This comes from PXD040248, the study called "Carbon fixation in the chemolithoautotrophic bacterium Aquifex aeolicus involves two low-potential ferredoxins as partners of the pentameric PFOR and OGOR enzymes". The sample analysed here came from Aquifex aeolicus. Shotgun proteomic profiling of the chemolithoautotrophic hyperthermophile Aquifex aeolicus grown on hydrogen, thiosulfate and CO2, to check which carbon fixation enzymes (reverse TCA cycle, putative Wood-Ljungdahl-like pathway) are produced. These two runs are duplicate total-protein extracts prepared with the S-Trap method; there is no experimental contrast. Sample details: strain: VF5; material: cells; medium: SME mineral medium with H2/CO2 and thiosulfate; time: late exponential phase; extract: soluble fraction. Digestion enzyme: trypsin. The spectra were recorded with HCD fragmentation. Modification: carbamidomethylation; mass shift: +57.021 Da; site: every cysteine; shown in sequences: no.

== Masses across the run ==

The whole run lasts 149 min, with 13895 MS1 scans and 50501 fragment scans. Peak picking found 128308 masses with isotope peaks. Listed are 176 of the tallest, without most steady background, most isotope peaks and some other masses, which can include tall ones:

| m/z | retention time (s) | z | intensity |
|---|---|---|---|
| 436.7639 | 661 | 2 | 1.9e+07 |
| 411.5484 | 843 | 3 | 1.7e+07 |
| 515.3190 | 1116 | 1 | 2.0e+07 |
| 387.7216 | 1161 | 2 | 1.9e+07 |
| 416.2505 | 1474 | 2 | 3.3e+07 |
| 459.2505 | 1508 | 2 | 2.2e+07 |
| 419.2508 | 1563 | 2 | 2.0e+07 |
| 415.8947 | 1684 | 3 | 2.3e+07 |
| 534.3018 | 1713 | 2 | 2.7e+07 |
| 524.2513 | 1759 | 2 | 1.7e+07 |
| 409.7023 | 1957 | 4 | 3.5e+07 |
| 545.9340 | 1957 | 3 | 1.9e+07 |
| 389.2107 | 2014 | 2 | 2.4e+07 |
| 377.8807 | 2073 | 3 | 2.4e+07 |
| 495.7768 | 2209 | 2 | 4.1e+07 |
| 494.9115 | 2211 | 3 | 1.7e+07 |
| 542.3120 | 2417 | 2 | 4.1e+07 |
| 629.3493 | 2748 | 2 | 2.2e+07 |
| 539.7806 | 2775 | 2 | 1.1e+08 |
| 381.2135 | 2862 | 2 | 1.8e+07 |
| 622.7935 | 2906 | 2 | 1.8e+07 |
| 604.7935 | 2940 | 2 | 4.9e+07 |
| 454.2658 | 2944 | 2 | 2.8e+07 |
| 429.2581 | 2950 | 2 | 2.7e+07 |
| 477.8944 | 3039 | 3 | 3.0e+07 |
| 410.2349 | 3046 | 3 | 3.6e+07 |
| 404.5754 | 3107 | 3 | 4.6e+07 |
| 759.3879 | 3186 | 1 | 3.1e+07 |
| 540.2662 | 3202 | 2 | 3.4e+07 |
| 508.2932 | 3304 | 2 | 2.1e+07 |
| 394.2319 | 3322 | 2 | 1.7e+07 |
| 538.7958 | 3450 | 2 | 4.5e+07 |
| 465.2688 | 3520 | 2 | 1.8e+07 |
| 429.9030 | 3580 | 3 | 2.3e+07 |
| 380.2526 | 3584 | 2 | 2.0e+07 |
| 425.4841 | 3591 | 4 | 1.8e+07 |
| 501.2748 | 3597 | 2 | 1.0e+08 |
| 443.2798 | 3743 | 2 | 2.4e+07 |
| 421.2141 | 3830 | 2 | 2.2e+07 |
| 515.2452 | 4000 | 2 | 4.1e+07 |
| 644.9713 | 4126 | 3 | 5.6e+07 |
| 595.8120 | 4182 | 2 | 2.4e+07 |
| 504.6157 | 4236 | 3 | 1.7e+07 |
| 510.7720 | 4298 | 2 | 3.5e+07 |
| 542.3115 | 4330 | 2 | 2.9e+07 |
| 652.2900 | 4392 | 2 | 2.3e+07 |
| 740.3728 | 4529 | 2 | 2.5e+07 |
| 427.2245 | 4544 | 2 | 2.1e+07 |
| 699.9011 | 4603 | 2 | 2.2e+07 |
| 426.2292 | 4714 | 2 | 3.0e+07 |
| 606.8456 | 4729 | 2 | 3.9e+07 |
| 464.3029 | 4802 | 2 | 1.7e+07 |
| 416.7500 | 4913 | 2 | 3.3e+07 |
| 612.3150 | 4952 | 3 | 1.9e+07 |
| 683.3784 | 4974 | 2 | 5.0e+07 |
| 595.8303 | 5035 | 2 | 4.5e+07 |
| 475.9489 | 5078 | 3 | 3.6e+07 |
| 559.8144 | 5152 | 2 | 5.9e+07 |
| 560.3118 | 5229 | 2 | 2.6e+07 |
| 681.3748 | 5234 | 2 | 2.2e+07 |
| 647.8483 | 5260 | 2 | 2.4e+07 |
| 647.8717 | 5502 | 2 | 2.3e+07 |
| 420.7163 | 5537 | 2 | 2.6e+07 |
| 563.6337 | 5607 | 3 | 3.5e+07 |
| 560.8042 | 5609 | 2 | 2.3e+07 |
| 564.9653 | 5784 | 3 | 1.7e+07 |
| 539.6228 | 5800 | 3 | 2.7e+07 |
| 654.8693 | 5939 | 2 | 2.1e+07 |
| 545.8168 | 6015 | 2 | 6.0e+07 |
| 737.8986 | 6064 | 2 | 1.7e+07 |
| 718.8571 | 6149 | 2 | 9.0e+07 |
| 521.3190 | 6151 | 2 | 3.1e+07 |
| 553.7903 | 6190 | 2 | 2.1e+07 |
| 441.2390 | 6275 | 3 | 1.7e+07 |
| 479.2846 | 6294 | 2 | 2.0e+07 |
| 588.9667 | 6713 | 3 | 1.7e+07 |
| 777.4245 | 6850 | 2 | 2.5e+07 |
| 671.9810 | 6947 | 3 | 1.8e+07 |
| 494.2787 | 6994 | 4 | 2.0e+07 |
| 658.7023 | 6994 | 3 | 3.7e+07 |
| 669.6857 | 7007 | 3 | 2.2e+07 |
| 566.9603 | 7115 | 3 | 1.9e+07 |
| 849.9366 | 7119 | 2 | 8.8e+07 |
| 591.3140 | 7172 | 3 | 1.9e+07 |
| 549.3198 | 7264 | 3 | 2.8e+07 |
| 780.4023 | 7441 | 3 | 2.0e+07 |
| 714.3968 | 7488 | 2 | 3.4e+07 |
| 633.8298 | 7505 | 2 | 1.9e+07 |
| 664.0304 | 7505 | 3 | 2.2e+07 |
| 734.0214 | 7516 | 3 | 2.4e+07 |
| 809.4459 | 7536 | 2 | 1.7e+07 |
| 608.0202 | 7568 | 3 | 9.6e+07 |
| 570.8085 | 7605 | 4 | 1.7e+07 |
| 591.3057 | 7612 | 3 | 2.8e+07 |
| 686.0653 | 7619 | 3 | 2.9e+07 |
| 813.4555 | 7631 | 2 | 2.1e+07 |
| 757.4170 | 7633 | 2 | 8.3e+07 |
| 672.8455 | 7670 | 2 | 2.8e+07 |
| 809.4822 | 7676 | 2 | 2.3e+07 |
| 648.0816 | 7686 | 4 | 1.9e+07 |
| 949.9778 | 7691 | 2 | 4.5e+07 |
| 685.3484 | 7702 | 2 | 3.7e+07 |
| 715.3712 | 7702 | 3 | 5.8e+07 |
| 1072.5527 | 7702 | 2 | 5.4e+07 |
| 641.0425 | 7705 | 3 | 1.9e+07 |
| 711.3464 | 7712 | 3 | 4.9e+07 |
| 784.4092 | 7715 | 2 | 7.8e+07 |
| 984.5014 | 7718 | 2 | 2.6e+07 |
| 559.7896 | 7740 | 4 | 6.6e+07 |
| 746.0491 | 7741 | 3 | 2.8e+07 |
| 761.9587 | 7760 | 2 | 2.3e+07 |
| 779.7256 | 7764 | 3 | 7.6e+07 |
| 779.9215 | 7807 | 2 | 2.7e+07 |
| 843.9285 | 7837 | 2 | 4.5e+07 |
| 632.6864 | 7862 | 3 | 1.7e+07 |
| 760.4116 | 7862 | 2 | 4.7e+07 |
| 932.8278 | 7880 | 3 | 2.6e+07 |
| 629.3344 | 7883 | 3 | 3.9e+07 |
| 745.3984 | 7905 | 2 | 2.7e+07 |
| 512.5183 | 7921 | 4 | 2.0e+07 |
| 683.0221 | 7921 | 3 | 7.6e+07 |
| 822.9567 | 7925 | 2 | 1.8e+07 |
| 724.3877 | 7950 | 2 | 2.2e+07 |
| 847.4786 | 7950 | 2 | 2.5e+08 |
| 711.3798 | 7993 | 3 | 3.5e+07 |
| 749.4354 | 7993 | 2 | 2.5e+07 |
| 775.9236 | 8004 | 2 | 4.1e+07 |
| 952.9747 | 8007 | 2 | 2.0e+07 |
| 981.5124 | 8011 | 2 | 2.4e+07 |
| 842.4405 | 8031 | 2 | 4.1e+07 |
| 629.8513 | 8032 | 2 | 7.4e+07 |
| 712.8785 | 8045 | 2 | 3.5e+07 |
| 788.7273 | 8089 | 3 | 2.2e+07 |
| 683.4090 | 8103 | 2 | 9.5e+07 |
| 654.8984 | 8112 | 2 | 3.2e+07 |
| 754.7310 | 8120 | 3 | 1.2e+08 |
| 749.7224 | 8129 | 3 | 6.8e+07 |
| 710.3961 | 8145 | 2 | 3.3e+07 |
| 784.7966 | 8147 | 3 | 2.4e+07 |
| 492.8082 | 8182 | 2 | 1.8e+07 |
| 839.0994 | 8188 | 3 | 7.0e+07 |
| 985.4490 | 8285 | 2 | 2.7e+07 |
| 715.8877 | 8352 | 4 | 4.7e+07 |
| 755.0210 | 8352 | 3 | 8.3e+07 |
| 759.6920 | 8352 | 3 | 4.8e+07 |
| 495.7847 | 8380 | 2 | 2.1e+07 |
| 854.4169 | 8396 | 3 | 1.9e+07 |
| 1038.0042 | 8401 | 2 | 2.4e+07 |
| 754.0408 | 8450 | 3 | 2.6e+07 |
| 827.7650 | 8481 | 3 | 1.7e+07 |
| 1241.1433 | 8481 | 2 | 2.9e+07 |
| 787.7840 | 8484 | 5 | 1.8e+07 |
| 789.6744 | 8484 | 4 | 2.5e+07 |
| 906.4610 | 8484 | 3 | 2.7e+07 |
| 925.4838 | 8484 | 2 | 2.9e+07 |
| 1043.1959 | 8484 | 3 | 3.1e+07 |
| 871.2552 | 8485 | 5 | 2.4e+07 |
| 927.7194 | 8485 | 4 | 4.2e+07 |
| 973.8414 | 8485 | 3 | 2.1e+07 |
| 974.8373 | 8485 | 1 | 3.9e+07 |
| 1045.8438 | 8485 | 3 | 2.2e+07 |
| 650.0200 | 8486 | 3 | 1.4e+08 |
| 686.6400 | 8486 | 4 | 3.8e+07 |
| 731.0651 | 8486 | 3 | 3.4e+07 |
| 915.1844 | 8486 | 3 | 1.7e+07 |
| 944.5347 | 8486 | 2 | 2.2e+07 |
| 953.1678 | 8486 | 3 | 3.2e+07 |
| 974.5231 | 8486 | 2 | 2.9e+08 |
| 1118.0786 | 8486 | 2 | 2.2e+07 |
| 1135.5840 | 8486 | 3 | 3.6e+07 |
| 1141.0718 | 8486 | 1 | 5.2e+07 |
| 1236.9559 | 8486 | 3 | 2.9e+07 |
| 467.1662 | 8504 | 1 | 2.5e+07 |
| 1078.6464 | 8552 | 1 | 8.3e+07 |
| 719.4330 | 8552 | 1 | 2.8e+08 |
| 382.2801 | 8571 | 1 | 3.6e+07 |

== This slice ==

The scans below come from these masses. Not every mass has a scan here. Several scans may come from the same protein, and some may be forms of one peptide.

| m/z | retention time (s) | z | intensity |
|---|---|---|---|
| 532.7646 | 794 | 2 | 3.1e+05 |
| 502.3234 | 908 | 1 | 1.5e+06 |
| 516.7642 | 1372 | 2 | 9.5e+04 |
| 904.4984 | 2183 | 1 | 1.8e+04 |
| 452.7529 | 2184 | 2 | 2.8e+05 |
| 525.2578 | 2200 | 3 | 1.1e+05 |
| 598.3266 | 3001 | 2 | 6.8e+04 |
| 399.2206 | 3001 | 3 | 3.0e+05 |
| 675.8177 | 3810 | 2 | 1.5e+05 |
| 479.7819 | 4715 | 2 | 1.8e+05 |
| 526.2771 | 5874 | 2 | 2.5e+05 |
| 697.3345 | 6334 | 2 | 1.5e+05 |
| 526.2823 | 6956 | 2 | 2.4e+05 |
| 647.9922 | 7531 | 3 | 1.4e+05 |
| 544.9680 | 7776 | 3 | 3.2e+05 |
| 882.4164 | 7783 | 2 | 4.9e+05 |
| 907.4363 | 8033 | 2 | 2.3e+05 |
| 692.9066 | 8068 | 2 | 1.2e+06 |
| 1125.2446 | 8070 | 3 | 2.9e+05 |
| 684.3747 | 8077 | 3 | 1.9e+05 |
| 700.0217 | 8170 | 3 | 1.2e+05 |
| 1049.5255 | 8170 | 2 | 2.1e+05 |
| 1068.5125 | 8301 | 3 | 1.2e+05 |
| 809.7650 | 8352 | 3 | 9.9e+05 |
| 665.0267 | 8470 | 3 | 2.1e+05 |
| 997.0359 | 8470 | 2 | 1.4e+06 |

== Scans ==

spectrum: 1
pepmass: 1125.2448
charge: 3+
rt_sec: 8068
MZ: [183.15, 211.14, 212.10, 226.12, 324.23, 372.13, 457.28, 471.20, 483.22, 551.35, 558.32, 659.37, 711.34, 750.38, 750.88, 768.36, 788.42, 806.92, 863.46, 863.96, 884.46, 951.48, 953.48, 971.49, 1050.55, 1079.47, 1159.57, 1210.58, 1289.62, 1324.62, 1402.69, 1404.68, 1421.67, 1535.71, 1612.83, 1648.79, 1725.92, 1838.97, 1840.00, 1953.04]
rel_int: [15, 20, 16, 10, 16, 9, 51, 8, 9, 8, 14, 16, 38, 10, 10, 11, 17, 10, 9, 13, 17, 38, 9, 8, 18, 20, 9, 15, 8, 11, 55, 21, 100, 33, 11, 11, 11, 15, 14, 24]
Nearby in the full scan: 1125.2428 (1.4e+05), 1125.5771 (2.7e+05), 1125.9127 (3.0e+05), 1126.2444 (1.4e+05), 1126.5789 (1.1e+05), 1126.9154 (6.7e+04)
Suggested sequence: GSVSTSPYYHPLIPILLNPNCVYETTPNVK
Estimated probability: 0.99
Explained peaks:
457.28: y4
558.32: y5
659.37: y6
788.42: y7
951.48: y8
1050.55: y9
1210.58: y10
1324.62: y11
1421.67: y12
711.34: y12++
1535.71: y13
768.36: y13++
1648.79: y14
1079.47: b10
1289.62: b12
1402.69: b13
750.38: b14++
1612.83: b15
806.92: b15++
1725.92: b16
863.46: b16++
1953.04: b18
226.12: b3-H2O
183.15: PL-CO internal
211.14: PL internal
212.10: NP internal
324.23: PLI internal
372.13: PNC internal
471.20: PNCV internal
551.35: PILLN internal
750.88: b14++ isotope
863.96: b16++ isotope

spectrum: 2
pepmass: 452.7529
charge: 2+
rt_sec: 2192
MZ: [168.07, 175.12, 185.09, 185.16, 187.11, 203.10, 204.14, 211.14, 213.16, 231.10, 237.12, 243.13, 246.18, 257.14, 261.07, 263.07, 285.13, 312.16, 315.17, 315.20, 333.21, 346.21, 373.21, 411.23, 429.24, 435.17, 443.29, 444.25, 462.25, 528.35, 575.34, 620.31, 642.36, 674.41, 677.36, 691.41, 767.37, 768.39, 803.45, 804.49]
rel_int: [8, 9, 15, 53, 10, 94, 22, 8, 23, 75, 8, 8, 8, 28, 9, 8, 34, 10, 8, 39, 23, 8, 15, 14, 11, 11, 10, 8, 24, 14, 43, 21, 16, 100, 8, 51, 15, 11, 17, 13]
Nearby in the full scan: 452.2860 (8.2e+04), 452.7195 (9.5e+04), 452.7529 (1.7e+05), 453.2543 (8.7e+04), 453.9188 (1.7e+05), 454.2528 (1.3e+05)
Suggested sequence: TEVIESVK
Estimated probability: 0.99
Explained peaks:
246.18: y2
333.21: y3
462.25: y4
575.34: y5
674.41: y6
803.45: y7
231.10: b2
315.20: y3-H2O
444.25: y4-H2O
312.16: b3-H2O
203.10: a2
185.16: VI-CO internal
187.11: SV internal
213.16: VI internal
243.13: IE internal
429.24: VIES internal

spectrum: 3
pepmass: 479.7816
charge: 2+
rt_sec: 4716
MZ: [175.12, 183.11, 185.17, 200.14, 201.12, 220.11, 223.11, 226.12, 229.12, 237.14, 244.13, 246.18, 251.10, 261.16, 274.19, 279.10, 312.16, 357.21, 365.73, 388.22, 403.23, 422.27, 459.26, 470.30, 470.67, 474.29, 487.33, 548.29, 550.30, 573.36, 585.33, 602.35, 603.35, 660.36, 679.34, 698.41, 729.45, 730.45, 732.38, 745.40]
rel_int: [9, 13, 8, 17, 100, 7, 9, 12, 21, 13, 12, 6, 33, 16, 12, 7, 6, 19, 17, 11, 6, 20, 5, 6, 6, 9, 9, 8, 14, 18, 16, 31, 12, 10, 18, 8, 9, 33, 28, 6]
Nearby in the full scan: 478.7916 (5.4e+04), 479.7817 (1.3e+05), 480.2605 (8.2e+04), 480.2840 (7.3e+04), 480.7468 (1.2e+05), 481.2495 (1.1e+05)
Suggested sequence: DLKDLLNK
Estimated probability: 0.99
Explained peaks:
261.16: y2
487.33: y4
602.35: y5
730.45: y6
365.73: y6++
422.27: y7++
229.12: b2
357.21: b3
585.33: b5
698.41: b6
244.13: y2-NH3
470.30: y4-NH3
201.12: a2
Looks chimeric with: KSTLTEVEFEVR, charge 3, m/z 479.92; its peaks: y1 175.12, y2 274.19, y3 403.23, y4 550.30, b6 660.36, y5 679.34

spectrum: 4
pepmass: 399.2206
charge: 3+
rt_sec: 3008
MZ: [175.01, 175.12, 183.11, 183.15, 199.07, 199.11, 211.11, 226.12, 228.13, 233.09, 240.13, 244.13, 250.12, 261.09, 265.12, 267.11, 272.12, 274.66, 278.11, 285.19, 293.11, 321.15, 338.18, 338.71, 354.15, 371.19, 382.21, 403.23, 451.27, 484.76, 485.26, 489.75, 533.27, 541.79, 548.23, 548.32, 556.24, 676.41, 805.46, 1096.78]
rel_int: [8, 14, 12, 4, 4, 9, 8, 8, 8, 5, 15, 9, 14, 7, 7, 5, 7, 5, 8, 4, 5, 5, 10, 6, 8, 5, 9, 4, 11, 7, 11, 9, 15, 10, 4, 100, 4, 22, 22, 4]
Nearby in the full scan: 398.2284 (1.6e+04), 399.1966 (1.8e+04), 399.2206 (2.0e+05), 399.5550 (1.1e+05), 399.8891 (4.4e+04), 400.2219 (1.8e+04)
Suggested sequence: LNYEKPIYR
Estimated probability: 0.99
Explained peaks:
175.12: y1
338.18: y2
451.27: y3
548.32: y4
274.66: y4++
676.41: y5
338.71: y5++
805.46: y6
403.23: y6++
484.76: y7++
541.79: y8++
228.13: b2
321.15: y2-NH3
533.27: y8-NH3++
211.11: b2-NH3
250.12: NY-CO internal
265.12: YE-CO internal
278.11: NY internal
293.11: YE internal

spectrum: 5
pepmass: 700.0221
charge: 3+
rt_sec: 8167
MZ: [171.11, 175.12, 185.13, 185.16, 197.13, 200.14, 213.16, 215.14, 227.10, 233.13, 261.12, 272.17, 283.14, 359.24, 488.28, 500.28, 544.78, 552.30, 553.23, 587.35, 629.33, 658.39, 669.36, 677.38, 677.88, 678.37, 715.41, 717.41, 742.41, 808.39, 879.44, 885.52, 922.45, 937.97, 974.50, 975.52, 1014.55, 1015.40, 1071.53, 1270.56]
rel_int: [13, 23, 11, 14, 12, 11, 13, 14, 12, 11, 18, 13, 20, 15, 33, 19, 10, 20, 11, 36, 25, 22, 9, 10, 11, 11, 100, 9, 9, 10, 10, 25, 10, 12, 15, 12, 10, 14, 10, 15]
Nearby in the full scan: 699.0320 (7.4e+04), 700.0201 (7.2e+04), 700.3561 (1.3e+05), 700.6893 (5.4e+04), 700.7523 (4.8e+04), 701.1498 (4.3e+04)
Suggested sequence: VGVPYYEFEEGLGAVEIAR
Estimated probability: 0.99
Explained peaks:
175.12: y1
359.24: y3
488.28: y4
587.35: y5
658.39: y6
715.41: y7
885.52: y9
1014.55: y10
808.39: b7
1270.56: b11
171.11: GL internal
185.13: IA internal
197.13: VP internal
233.13: PY-CO internal
261.12: PY internal
553.23: PYYE internal

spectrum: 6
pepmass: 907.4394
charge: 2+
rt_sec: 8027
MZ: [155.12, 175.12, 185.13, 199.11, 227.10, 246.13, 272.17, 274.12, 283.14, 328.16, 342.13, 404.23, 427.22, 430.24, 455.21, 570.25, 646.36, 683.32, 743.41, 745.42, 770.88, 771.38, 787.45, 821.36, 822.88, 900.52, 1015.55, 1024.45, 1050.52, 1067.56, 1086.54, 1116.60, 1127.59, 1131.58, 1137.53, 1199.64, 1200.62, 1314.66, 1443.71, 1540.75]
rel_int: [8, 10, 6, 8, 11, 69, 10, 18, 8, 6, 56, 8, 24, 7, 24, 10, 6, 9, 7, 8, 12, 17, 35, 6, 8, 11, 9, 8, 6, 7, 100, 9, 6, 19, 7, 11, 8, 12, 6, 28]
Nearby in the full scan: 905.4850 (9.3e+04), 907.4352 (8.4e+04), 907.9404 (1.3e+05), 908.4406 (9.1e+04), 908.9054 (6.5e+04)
Suggested sequence: CLPEDIPEDVEIWAK
Estimated probability: 0.99
Explained peaks:
404.23: y3
646.36: y5
745.42: y6
1086.54: y9
1199.64: y10
1314.66: y11
1443.71: y12
1540.75: y13
770.88: y13++
274.12: b2
246.13: a2
199.11: PE-CO internal
227.10: PE internal
342.13: PED internal
455.21: LPED internal
570.25: PEDVE internal
771.38: y13++ isotope

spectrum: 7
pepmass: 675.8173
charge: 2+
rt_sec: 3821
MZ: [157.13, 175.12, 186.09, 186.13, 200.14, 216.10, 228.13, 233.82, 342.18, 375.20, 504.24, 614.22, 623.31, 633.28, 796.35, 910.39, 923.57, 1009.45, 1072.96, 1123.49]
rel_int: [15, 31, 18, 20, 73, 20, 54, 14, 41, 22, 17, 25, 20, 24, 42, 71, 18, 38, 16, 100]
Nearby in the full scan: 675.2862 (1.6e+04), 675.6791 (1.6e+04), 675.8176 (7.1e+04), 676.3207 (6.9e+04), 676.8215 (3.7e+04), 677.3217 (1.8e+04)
Suggested sequence: NLNVNYEEAER
Estimated probability: 0.99
Explained peaks:
175.12: y1
375.20: y3
504.24: y4
633.28: y5
796.35: y6
910.39: y7
1009.45: y8
1123.49: y9
228.13: b2
342.18: b3
200.14: a2

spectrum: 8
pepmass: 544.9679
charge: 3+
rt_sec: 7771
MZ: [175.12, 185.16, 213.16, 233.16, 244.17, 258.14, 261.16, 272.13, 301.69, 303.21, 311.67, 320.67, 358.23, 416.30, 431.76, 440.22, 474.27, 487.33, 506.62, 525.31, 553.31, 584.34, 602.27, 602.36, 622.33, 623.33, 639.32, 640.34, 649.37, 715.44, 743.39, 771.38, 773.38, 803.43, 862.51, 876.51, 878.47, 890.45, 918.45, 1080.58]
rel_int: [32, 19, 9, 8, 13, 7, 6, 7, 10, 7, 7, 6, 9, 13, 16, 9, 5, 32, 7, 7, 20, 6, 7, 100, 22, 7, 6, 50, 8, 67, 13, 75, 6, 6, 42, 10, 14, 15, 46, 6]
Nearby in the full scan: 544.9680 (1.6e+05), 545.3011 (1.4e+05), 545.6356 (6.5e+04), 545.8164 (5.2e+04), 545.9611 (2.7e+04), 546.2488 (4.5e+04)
Suggested sequence: DRPALSMFLDALKR
Estimated probability: 0.99
Explained peaks:
175.12: y1
303.21: y2
416.30: y3
487.33: y4
244.17: y4++
602.36: y5
301.69: y5++
715.44: y6
358.23: y6++
862.51: y7
431.76: y7++
1080.58: y9
506.62: y13+++
272.13: b2
440.22: b4
553.31: b5
640.34: b6
320.67: b6++
771.38: b7
918.45: b8
584.34: y5-H2O
622.33: b6-H2O
311.67: b6-H2O++
525.31: a5
743.39: a7
890.45: a8
233.16: FL-CO internal
261.16: FL internal

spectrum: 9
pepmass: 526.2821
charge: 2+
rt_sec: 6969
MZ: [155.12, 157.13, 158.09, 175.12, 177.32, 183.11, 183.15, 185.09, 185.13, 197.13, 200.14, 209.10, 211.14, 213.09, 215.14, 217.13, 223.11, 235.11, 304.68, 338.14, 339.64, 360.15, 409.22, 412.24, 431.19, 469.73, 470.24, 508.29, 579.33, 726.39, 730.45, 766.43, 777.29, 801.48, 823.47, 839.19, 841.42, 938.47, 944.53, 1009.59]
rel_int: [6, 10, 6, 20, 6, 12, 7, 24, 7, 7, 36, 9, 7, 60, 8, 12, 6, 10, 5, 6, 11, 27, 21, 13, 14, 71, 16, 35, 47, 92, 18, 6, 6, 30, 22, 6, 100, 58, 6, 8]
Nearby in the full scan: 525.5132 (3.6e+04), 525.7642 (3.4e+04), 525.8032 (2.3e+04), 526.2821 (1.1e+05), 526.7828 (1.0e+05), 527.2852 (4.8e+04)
Suggested sequence: IPDFAVSFR
Estimated probability: 0.99
Explained peaks:
175.12: y1
409.22: y3
508.29: y4
579.33: y5
726.39: y6
841.42: y7
938.47: y8
211.14: b2
158.09: y1-NH3
183.15: a2
185.09: PD-CO internal
213.09: PD internal
235.11: SF internal
360.15: PDF internal
431.19: PDFA internal

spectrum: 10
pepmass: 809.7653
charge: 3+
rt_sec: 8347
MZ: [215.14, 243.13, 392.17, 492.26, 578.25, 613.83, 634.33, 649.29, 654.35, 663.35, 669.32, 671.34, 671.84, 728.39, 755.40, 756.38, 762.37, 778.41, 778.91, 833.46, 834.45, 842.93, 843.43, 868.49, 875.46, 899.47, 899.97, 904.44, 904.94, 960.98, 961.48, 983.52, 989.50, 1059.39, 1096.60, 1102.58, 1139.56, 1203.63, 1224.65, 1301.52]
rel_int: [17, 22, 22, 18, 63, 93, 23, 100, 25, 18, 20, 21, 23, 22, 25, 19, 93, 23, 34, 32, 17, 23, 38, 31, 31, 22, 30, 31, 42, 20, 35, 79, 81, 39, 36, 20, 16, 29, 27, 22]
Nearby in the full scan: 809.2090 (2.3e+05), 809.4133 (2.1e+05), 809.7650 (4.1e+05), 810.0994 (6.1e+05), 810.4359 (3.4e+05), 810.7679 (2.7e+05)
Suggested sequence: LNREELLDLQTLNLLAWCGR
Estimated probability: 0.99
Explained peaks:
392.17: y3
578.25: y4
649.29: y5
762.37: y6
875.46: y7
989.50: y8
1102.58: y9
1203.63: y10
755.40: b6
868.49: b7
983.52: b8
492.26: b8++
1096.60: b9
1224.65: b10
663.35: b11++
833.46: b14++
654.35: b11-H2O++
215.14: TL internal
243.13: EL internal

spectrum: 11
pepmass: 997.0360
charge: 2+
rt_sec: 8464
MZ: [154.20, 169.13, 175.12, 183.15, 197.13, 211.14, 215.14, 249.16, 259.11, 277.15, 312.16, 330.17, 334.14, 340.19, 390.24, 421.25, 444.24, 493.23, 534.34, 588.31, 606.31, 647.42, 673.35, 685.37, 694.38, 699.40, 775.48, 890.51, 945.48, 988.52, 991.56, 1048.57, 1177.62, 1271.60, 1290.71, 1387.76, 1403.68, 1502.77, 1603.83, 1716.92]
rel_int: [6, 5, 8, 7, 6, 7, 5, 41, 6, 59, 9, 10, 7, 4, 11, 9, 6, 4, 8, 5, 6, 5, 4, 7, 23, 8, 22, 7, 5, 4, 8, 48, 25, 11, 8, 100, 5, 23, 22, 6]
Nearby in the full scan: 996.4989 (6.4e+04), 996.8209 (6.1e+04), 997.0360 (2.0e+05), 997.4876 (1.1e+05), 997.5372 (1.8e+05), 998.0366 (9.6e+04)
Suggested sequence: LYLTDPLEGTDGAILFVR
Estimated probability: 0.99
Explained peaks:
175.12: y1
421.25: y3
534.34: y4
647.42: y5
775.48: y7
890.51: y8
991.56: y9
1048.57: y10
1177.62: y11
1290.71: y12
1387.76: y13
694.38: y13++
1502.77: y14
1603.83: y15
1716.92: y16
277.15: b2
390.24: b3
606.31: b5
945.48: b8
685.37: y13-H2O++
588.31: b5-H2O
249.16: a2
988.52: p-NH3++
183.15: PL-CO internal
197.13: LT-H2O internal
211.14: PL internal
215.14: LT internal
312.16: LTD-H2O internal
330.17: LTD internal
340.19: PLE internal
493.23: YLTD internal

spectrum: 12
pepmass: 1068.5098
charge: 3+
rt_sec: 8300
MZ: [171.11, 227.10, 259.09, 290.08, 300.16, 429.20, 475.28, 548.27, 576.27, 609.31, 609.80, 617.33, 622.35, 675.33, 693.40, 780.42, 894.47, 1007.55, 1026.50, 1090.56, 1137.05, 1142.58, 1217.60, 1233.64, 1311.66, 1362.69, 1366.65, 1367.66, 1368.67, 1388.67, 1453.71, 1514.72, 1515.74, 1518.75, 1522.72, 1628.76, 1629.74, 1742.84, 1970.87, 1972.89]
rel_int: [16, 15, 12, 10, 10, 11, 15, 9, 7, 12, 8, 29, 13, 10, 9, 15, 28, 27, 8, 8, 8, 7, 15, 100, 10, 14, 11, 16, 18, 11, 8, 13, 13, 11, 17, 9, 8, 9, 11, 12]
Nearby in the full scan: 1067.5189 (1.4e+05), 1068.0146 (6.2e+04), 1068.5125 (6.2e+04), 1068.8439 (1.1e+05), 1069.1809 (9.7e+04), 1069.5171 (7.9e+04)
Suggested sequence: GIEEFVEKPLFNDYCEPELNSAFGASLK
Estimated probability: 0.99
Explained peaks:
475.28: y5
622.35: y6
693.40: y7
780.42: y8
894.47: y9
1007.55: y10
1233.64: y12
617.33: y12++
1362.69: y13
1522.72: y14
171.11: b2
300.16: b3
429.20: b4
576.27: b5
675.33: b6
1518.75: b13
1970.87: b16
548.27: a5
227.10: EP internal
259.09: EE internal
290.08: CE internal

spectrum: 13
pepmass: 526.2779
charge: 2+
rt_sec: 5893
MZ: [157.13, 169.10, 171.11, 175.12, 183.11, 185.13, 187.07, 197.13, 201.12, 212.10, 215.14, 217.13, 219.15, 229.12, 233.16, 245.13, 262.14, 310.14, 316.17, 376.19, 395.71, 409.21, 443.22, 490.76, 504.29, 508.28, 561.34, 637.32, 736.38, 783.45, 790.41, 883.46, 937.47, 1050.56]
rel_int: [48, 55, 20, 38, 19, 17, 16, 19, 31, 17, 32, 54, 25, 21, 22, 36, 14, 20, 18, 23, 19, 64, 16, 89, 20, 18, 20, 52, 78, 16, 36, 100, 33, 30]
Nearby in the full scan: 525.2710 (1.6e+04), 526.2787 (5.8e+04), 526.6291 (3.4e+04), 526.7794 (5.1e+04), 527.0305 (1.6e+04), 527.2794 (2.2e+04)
Suggested sequence: APFVEVFDK
Estimated probability: 0.99
Explained peaks:
262.14: y2
409.21: y3
508.28: y4
637.32: y5
736.38: y6
883.46: y7
490.76: y8++
169.10: b2
316.17: b3
790.41: b7
201.12: VE-CO internal
217.13: PF-CO internal
229.12: VE internal
245.13: PF internal
376.19: FVE internal

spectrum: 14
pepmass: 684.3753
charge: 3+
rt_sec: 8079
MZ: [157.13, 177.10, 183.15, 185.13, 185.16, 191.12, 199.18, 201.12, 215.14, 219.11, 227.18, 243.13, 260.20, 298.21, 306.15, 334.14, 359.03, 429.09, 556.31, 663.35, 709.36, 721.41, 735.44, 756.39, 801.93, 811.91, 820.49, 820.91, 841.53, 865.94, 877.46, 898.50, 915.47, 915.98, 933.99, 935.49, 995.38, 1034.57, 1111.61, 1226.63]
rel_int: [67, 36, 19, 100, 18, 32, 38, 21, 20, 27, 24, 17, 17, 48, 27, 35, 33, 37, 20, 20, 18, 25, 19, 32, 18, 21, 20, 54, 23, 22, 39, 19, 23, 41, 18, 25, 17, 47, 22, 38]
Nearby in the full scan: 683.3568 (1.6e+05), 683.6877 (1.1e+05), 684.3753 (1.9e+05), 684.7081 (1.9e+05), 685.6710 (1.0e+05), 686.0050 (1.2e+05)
Suggested sequence: LALLEADVDYQVAKDFIK
Estimated probability: 0.99
Explained peaks:
260.20: y2
721.41: y6
820.49: y7
1111.61: y9
556.31: y9++
1226.63: y10
663.35: y11++
756.39: y13++
820.91: y14++
877.46: y15++
933.99: y16++
185.13: b2
298.21: b3
811.91: y14-H2O++
157.13: a2
199.18: LL-CO internal
215.14: LE-CO internal
227.18: LL internal
243.13: LE internal

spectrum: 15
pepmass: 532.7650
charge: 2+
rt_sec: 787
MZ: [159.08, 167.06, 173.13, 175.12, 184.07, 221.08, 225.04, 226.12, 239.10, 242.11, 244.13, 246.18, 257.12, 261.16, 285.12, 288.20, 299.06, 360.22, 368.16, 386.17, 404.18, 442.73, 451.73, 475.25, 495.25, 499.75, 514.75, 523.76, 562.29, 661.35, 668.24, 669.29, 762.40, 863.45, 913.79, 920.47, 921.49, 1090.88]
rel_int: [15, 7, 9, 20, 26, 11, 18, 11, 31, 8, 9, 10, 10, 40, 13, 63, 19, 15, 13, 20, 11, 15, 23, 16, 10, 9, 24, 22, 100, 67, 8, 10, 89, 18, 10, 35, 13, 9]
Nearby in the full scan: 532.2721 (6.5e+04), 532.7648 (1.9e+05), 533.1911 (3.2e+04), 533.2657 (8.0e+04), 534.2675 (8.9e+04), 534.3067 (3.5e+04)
Suggested sequence: GSGTTVSDVNK
Estimated probability: 0.99
Explained peaks:
261.16: y2
360.22: y3
475.25: y4
562.29: y5
661.35: y6
762.40: y7
863.45: y8
920.47: y9
404.18: b5
244.13: y2-NH3
451.73: y9-H2O++
495.25: y10-H2O++
184.07: b3-H2O
285.12: b4-H2O
386.17: b5-H2O
523.76: p-H2O++
159.08: GT internal

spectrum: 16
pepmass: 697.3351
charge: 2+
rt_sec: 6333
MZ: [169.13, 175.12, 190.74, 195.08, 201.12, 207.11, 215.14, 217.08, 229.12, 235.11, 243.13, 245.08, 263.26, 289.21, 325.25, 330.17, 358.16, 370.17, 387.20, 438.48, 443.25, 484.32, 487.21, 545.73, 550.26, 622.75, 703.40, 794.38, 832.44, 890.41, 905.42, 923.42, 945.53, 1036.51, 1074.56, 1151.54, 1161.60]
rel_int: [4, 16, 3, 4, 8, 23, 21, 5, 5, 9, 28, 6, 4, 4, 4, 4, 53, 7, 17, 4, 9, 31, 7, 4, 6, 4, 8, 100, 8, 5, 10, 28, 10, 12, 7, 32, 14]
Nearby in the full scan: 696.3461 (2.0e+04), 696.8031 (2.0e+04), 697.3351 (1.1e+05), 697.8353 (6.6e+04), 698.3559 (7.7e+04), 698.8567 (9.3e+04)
Suggested sequence: IEDIEPFYPDR
Estimated probability: 0.98
Explained peaks:
175.12: y1
387.20: y3
550.26: y4
794.38: y6
923.42: y7
1036.51: y8
1151.54: y9
243.13: b2
358.16: b3
370.17: y3-NH3
905.42: y7-H2O
215.14: a2
330.17: a3
201.12: DI-CO internal
217.08: ED-CO internal
229.12: DI internal
245.08: ED internal
487.21: EDIE internal

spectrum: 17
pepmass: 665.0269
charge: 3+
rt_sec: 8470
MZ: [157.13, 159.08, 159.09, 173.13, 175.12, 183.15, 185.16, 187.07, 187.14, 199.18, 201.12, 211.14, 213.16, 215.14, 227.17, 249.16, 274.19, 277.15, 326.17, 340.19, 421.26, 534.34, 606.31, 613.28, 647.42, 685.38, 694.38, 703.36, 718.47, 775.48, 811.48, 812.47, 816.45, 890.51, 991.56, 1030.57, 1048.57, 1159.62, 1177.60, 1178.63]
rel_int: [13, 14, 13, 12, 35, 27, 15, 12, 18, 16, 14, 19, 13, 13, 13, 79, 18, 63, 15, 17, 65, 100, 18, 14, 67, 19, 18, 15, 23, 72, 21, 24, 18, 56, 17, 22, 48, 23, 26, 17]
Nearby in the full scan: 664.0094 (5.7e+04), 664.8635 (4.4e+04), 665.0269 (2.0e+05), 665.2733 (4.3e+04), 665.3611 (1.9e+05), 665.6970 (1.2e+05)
Same neutral mass as scan 11, at another charge and at about the same time. The peaks in common include that scan's y3, y4, y5, y7, y8, y9, y10 and y13++.
Suggested sequence: LYLTDPLEGTDGAILFVR
Estimated probability: 0.99
Explained peaks:
175.12: y1
274.19: y2
421.26: y3
534.34: y4
647.42: y5
718.47: y6
775.48: y7
890.51: y8
991.56: y9
1048.57: y10
694.38: y13++
277.15: b2
606.31: b5
703.36: b6
816.45: b7
1030.57: y10-H2O
1159.62: y11-H2O
685.38: y13-H2O++
249.16: a2
159.08: GT internal
183.15: PL-CO internal
187.07: EG internal
187.14: LT-CO internal
199.18: IL-CO internal
211.14: PL internal
215.14: LT internal
227.17: IL internal
326.17: DPL internal
340.19: PLE internal
613.28: PLEGTD internal

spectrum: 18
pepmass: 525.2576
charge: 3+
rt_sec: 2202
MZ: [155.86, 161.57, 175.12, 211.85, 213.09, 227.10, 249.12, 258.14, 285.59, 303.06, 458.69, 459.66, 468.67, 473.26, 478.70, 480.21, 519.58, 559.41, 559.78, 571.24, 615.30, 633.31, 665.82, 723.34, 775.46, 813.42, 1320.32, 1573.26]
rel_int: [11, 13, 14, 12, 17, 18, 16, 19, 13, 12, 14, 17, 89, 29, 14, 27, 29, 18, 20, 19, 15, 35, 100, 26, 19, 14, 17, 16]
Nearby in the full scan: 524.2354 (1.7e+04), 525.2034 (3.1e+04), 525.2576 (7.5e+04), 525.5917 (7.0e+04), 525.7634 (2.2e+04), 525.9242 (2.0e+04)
Suggested sequence: KDPDDLEKEEVEK
Estimated probability: 0.90
Explained peaks:
633.31: y5
559.78: y9++
665.82: y11++
723.34: y12++
571.24: b5
258.14: y2-H2O
615.30: y5-H2O
227.10: b2-NH3
519.58: p-NH3+++
213.09: DP internal

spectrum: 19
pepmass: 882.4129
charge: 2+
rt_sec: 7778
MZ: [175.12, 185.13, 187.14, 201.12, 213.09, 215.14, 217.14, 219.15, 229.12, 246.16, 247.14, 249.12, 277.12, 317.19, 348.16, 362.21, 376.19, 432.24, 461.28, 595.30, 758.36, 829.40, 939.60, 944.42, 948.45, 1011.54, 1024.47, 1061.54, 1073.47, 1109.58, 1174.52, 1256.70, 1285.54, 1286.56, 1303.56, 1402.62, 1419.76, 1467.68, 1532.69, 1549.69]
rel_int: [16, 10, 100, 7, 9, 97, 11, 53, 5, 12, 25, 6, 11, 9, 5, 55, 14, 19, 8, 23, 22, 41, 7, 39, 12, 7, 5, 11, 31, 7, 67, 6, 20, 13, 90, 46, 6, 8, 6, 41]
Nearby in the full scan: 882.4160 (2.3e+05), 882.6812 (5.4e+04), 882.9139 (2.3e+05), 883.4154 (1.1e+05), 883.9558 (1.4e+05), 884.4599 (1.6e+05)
Suggested sequence: TIFVETEDAYYWAR
Estimated probability: 0.90
Explained peaks:
175.12: y1
246.16: y2
432.24: y3
595.30: y4
758.36: y5
829.40: y6
944.42: y7
1073.47: y8
1174.52: y9
1303.56: y10
1402.62: y11
1549.69: y12
215.14: b2
362.21: b3
461.28: b4
1285.54: y10-H2O
187.14: a2
201.12: VE-CO internal
219.15: FV-CO internal
229.12: VE internal
247.14: FV internal
376.19: FVE internal

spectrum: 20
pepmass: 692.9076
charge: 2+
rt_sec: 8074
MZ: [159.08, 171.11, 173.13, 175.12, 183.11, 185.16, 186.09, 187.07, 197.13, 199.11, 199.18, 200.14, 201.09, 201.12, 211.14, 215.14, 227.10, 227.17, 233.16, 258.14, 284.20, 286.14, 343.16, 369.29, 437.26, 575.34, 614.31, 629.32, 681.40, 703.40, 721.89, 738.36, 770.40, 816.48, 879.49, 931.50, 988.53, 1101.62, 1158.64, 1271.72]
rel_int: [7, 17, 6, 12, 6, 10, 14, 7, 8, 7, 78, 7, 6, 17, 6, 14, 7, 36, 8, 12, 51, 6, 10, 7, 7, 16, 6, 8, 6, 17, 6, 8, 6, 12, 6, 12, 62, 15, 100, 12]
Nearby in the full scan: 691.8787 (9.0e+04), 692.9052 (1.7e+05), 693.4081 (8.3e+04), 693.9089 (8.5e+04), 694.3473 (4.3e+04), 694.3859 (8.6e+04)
Suggested sequence: ILGLGDIQSLVEK
Estimated probability: 0.99
Explained peaks:
575.34: y5
703.40: y6
816.48: y7
931.50: y8
988.53: y9
1101.62: y10
1158.64: y11
1271.72: y12
227.17: b2
284.20: b3
258.14: y2-H2O
879.49: b9-H2O
199.18: a2
171.11: LG internal
173.13: SL-CO internal
183.11: SL-H2O internal
201.12: SL internal
286.14: LGD internal
343.16: GLGD internal

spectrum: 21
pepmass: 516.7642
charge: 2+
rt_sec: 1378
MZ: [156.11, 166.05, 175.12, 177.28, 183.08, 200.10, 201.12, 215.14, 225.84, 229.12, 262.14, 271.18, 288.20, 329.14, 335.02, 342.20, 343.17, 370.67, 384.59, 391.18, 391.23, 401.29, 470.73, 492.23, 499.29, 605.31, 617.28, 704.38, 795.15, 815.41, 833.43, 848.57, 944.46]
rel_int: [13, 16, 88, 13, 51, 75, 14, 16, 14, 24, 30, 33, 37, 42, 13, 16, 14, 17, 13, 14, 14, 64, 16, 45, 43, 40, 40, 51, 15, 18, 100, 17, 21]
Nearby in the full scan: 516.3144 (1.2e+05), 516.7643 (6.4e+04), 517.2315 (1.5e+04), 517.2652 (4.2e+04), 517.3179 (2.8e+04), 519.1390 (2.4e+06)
Suggested sequence: AQEVITEDK
Estimated probability: 0.99
Explained peaks:
262.14: y2
391.18: y3
492.23: y4
605.31: y5
704.38: y6
833.43: y7
200.10: b2
329.14: b3
815.41: y7-H2O
944.46: y8-NH3
183.08: b2-NH3
201.12: EV-CO internal
215.14: IT internal
229.12: EV internal
342.20: EVI internal

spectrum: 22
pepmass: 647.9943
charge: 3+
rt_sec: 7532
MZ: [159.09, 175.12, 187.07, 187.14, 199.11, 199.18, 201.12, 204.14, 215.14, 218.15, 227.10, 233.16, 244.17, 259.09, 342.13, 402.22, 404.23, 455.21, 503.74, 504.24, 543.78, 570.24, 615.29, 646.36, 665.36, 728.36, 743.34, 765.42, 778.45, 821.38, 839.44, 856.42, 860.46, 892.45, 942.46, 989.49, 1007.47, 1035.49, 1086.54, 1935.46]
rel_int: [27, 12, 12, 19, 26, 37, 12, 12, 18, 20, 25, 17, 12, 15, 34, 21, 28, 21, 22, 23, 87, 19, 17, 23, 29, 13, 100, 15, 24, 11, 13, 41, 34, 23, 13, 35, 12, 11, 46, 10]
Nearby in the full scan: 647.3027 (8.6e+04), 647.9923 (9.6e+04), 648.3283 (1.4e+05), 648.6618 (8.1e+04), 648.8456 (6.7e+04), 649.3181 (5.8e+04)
Compared with scan 6, this peptide measures about 128.10 Da heavier. Recurring here: scan 6's y3, y5 and y9. Moved by the same mass: that scan's b2 to 402.22 (b3 here).
Suggested sequence: KCLPEDIPEDVEIWAK
Estimated probability: 0.99
Explained peaks:
218.15: y2
404.23: y3
646.36: y5
860.46: y7
989.49: y8
1086.54: y9
543.78: y9++
402.22: b3
743.34: b6
856.42: b7
201.12: y2-NH3
199.11: PE-CO internal
227.10: PE internal
342.13: PED internal
455.21: LPED internal
570.24: PEDVE internal
159.09: imm W

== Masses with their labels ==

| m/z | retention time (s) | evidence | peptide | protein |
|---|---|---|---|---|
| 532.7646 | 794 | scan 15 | GSGTTVSDVNK | ffh |
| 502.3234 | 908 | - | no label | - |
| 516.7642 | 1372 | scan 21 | AQEVITEDK | ffh |
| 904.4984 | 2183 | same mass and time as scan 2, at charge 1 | TEVIESVK | Glycoside hydrolase family 57 N-terminal domain-containing protein (O66934) |
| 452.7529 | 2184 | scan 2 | TEVIESVK | Glycoside hydrolase family 57 N-terminal domain-containing protein (O66934) |
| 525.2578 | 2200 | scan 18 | KDPDDLEKEEVEK | Glycoside hydrolase family 57 N-terminal domain-containing protein (O66934) |
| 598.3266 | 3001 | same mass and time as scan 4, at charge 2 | LNYEKPIYR | Glycoside hydrolase family 57 N-terminal domain-containing protein (O66934) |
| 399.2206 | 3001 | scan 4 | LNYEKPIYR | Glycoside hydrolase family 57 N-terminal domain-containing protein (O66934) |
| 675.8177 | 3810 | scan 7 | NLNVNYEEAER | Uncharacterized protein (O67697) |
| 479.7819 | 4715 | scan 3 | DLKDLLNK | Glycoside hydrolase family 57 N-terminal domain-containing protein (O66934) |
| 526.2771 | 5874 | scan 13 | APFVEVFDK | Glycoside hydrolase family 57 N-terminal domain-containing protein (O66934) |
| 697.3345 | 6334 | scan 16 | IEDIEPFYPDR | ffh |
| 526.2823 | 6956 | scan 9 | IPDFAVSFR | Glycoside hydrolase family 57 N-terminal domain-containing protein (O66934) |
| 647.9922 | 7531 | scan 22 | KCLPEDIPEDVEIWAK | cysM |
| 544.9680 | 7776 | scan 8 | DRPALSMFLDALKR | cysM |
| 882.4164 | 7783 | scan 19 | TIFVETEDAYYWAR | cysM |
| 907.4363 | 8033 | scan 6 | CLPEDIPEDVEIWAK | cysM |
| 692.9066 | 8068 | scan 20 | ILGLGDIQSLVEK | ffh |
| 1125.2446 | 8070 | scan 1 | GSVSTSPYYHPLIPILLNPNCVYETTPNVK | Glycoside hydrolase family 57 N-terminal domain-containing protein (O66934) |
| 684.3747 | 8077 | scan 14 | LALLEADVDYQVAKDFIK | ffh |
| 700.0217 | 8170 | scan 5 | VGVPYYEFEEGLGAVEIAR | ffh |
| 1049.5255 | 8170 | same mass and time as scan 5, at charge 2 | VGVPYYEFEEGLGAVEIAR | ffh |
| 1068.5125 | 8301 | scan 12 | GIEEFVEKPLFNDYCEPELNSAFGASLK | Uncharacterized protein (O67697) |
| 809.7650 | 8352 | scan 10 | LNREELLDLQTLNLLAWCGR | Glycoside hydrolase family 57 N-terminal domain-containing protein (O66934) |
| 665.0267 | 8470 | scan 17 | LYLTDPLEGTDGAILFVR | cysM |
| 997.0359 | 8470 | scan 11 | LYLTDPLEGTDGAILFVR | cysM |

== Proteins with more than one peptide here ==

- Scans 1, 2, 3, 4, 9, 10, 13 and 18: 8 peptides of Glycoside hydrolase family 57 N-terminal domain-containing protein (aq_720, O66934). These scans cover residues 82-94, 101-109, 122-141, 146-153, 189-227, 397-404 and 458-466 of its 477 residues.
- Scans 5, 14, 15, 16, 20 and 21: 6 peptides of Signal recognition particle protein (ffh, O67615). These scans cover residues 36-53, 149-167, 273-283, 288-309 and 396-406 of its 454 residues.
- Scans 6, 8, 11, 17, 19 and 22: 5 peptides of Cysteine synthase (cysM, O67507). These scans cover residues 39-54, 66-79, 134-151 and 256-269 of its 327 residues.
- Scans 7 and 12: 2 peptides of Uncharacterized protein (aq_1843, O67697). These scans cover residues 117-127 and 169-196 of its 344 residues.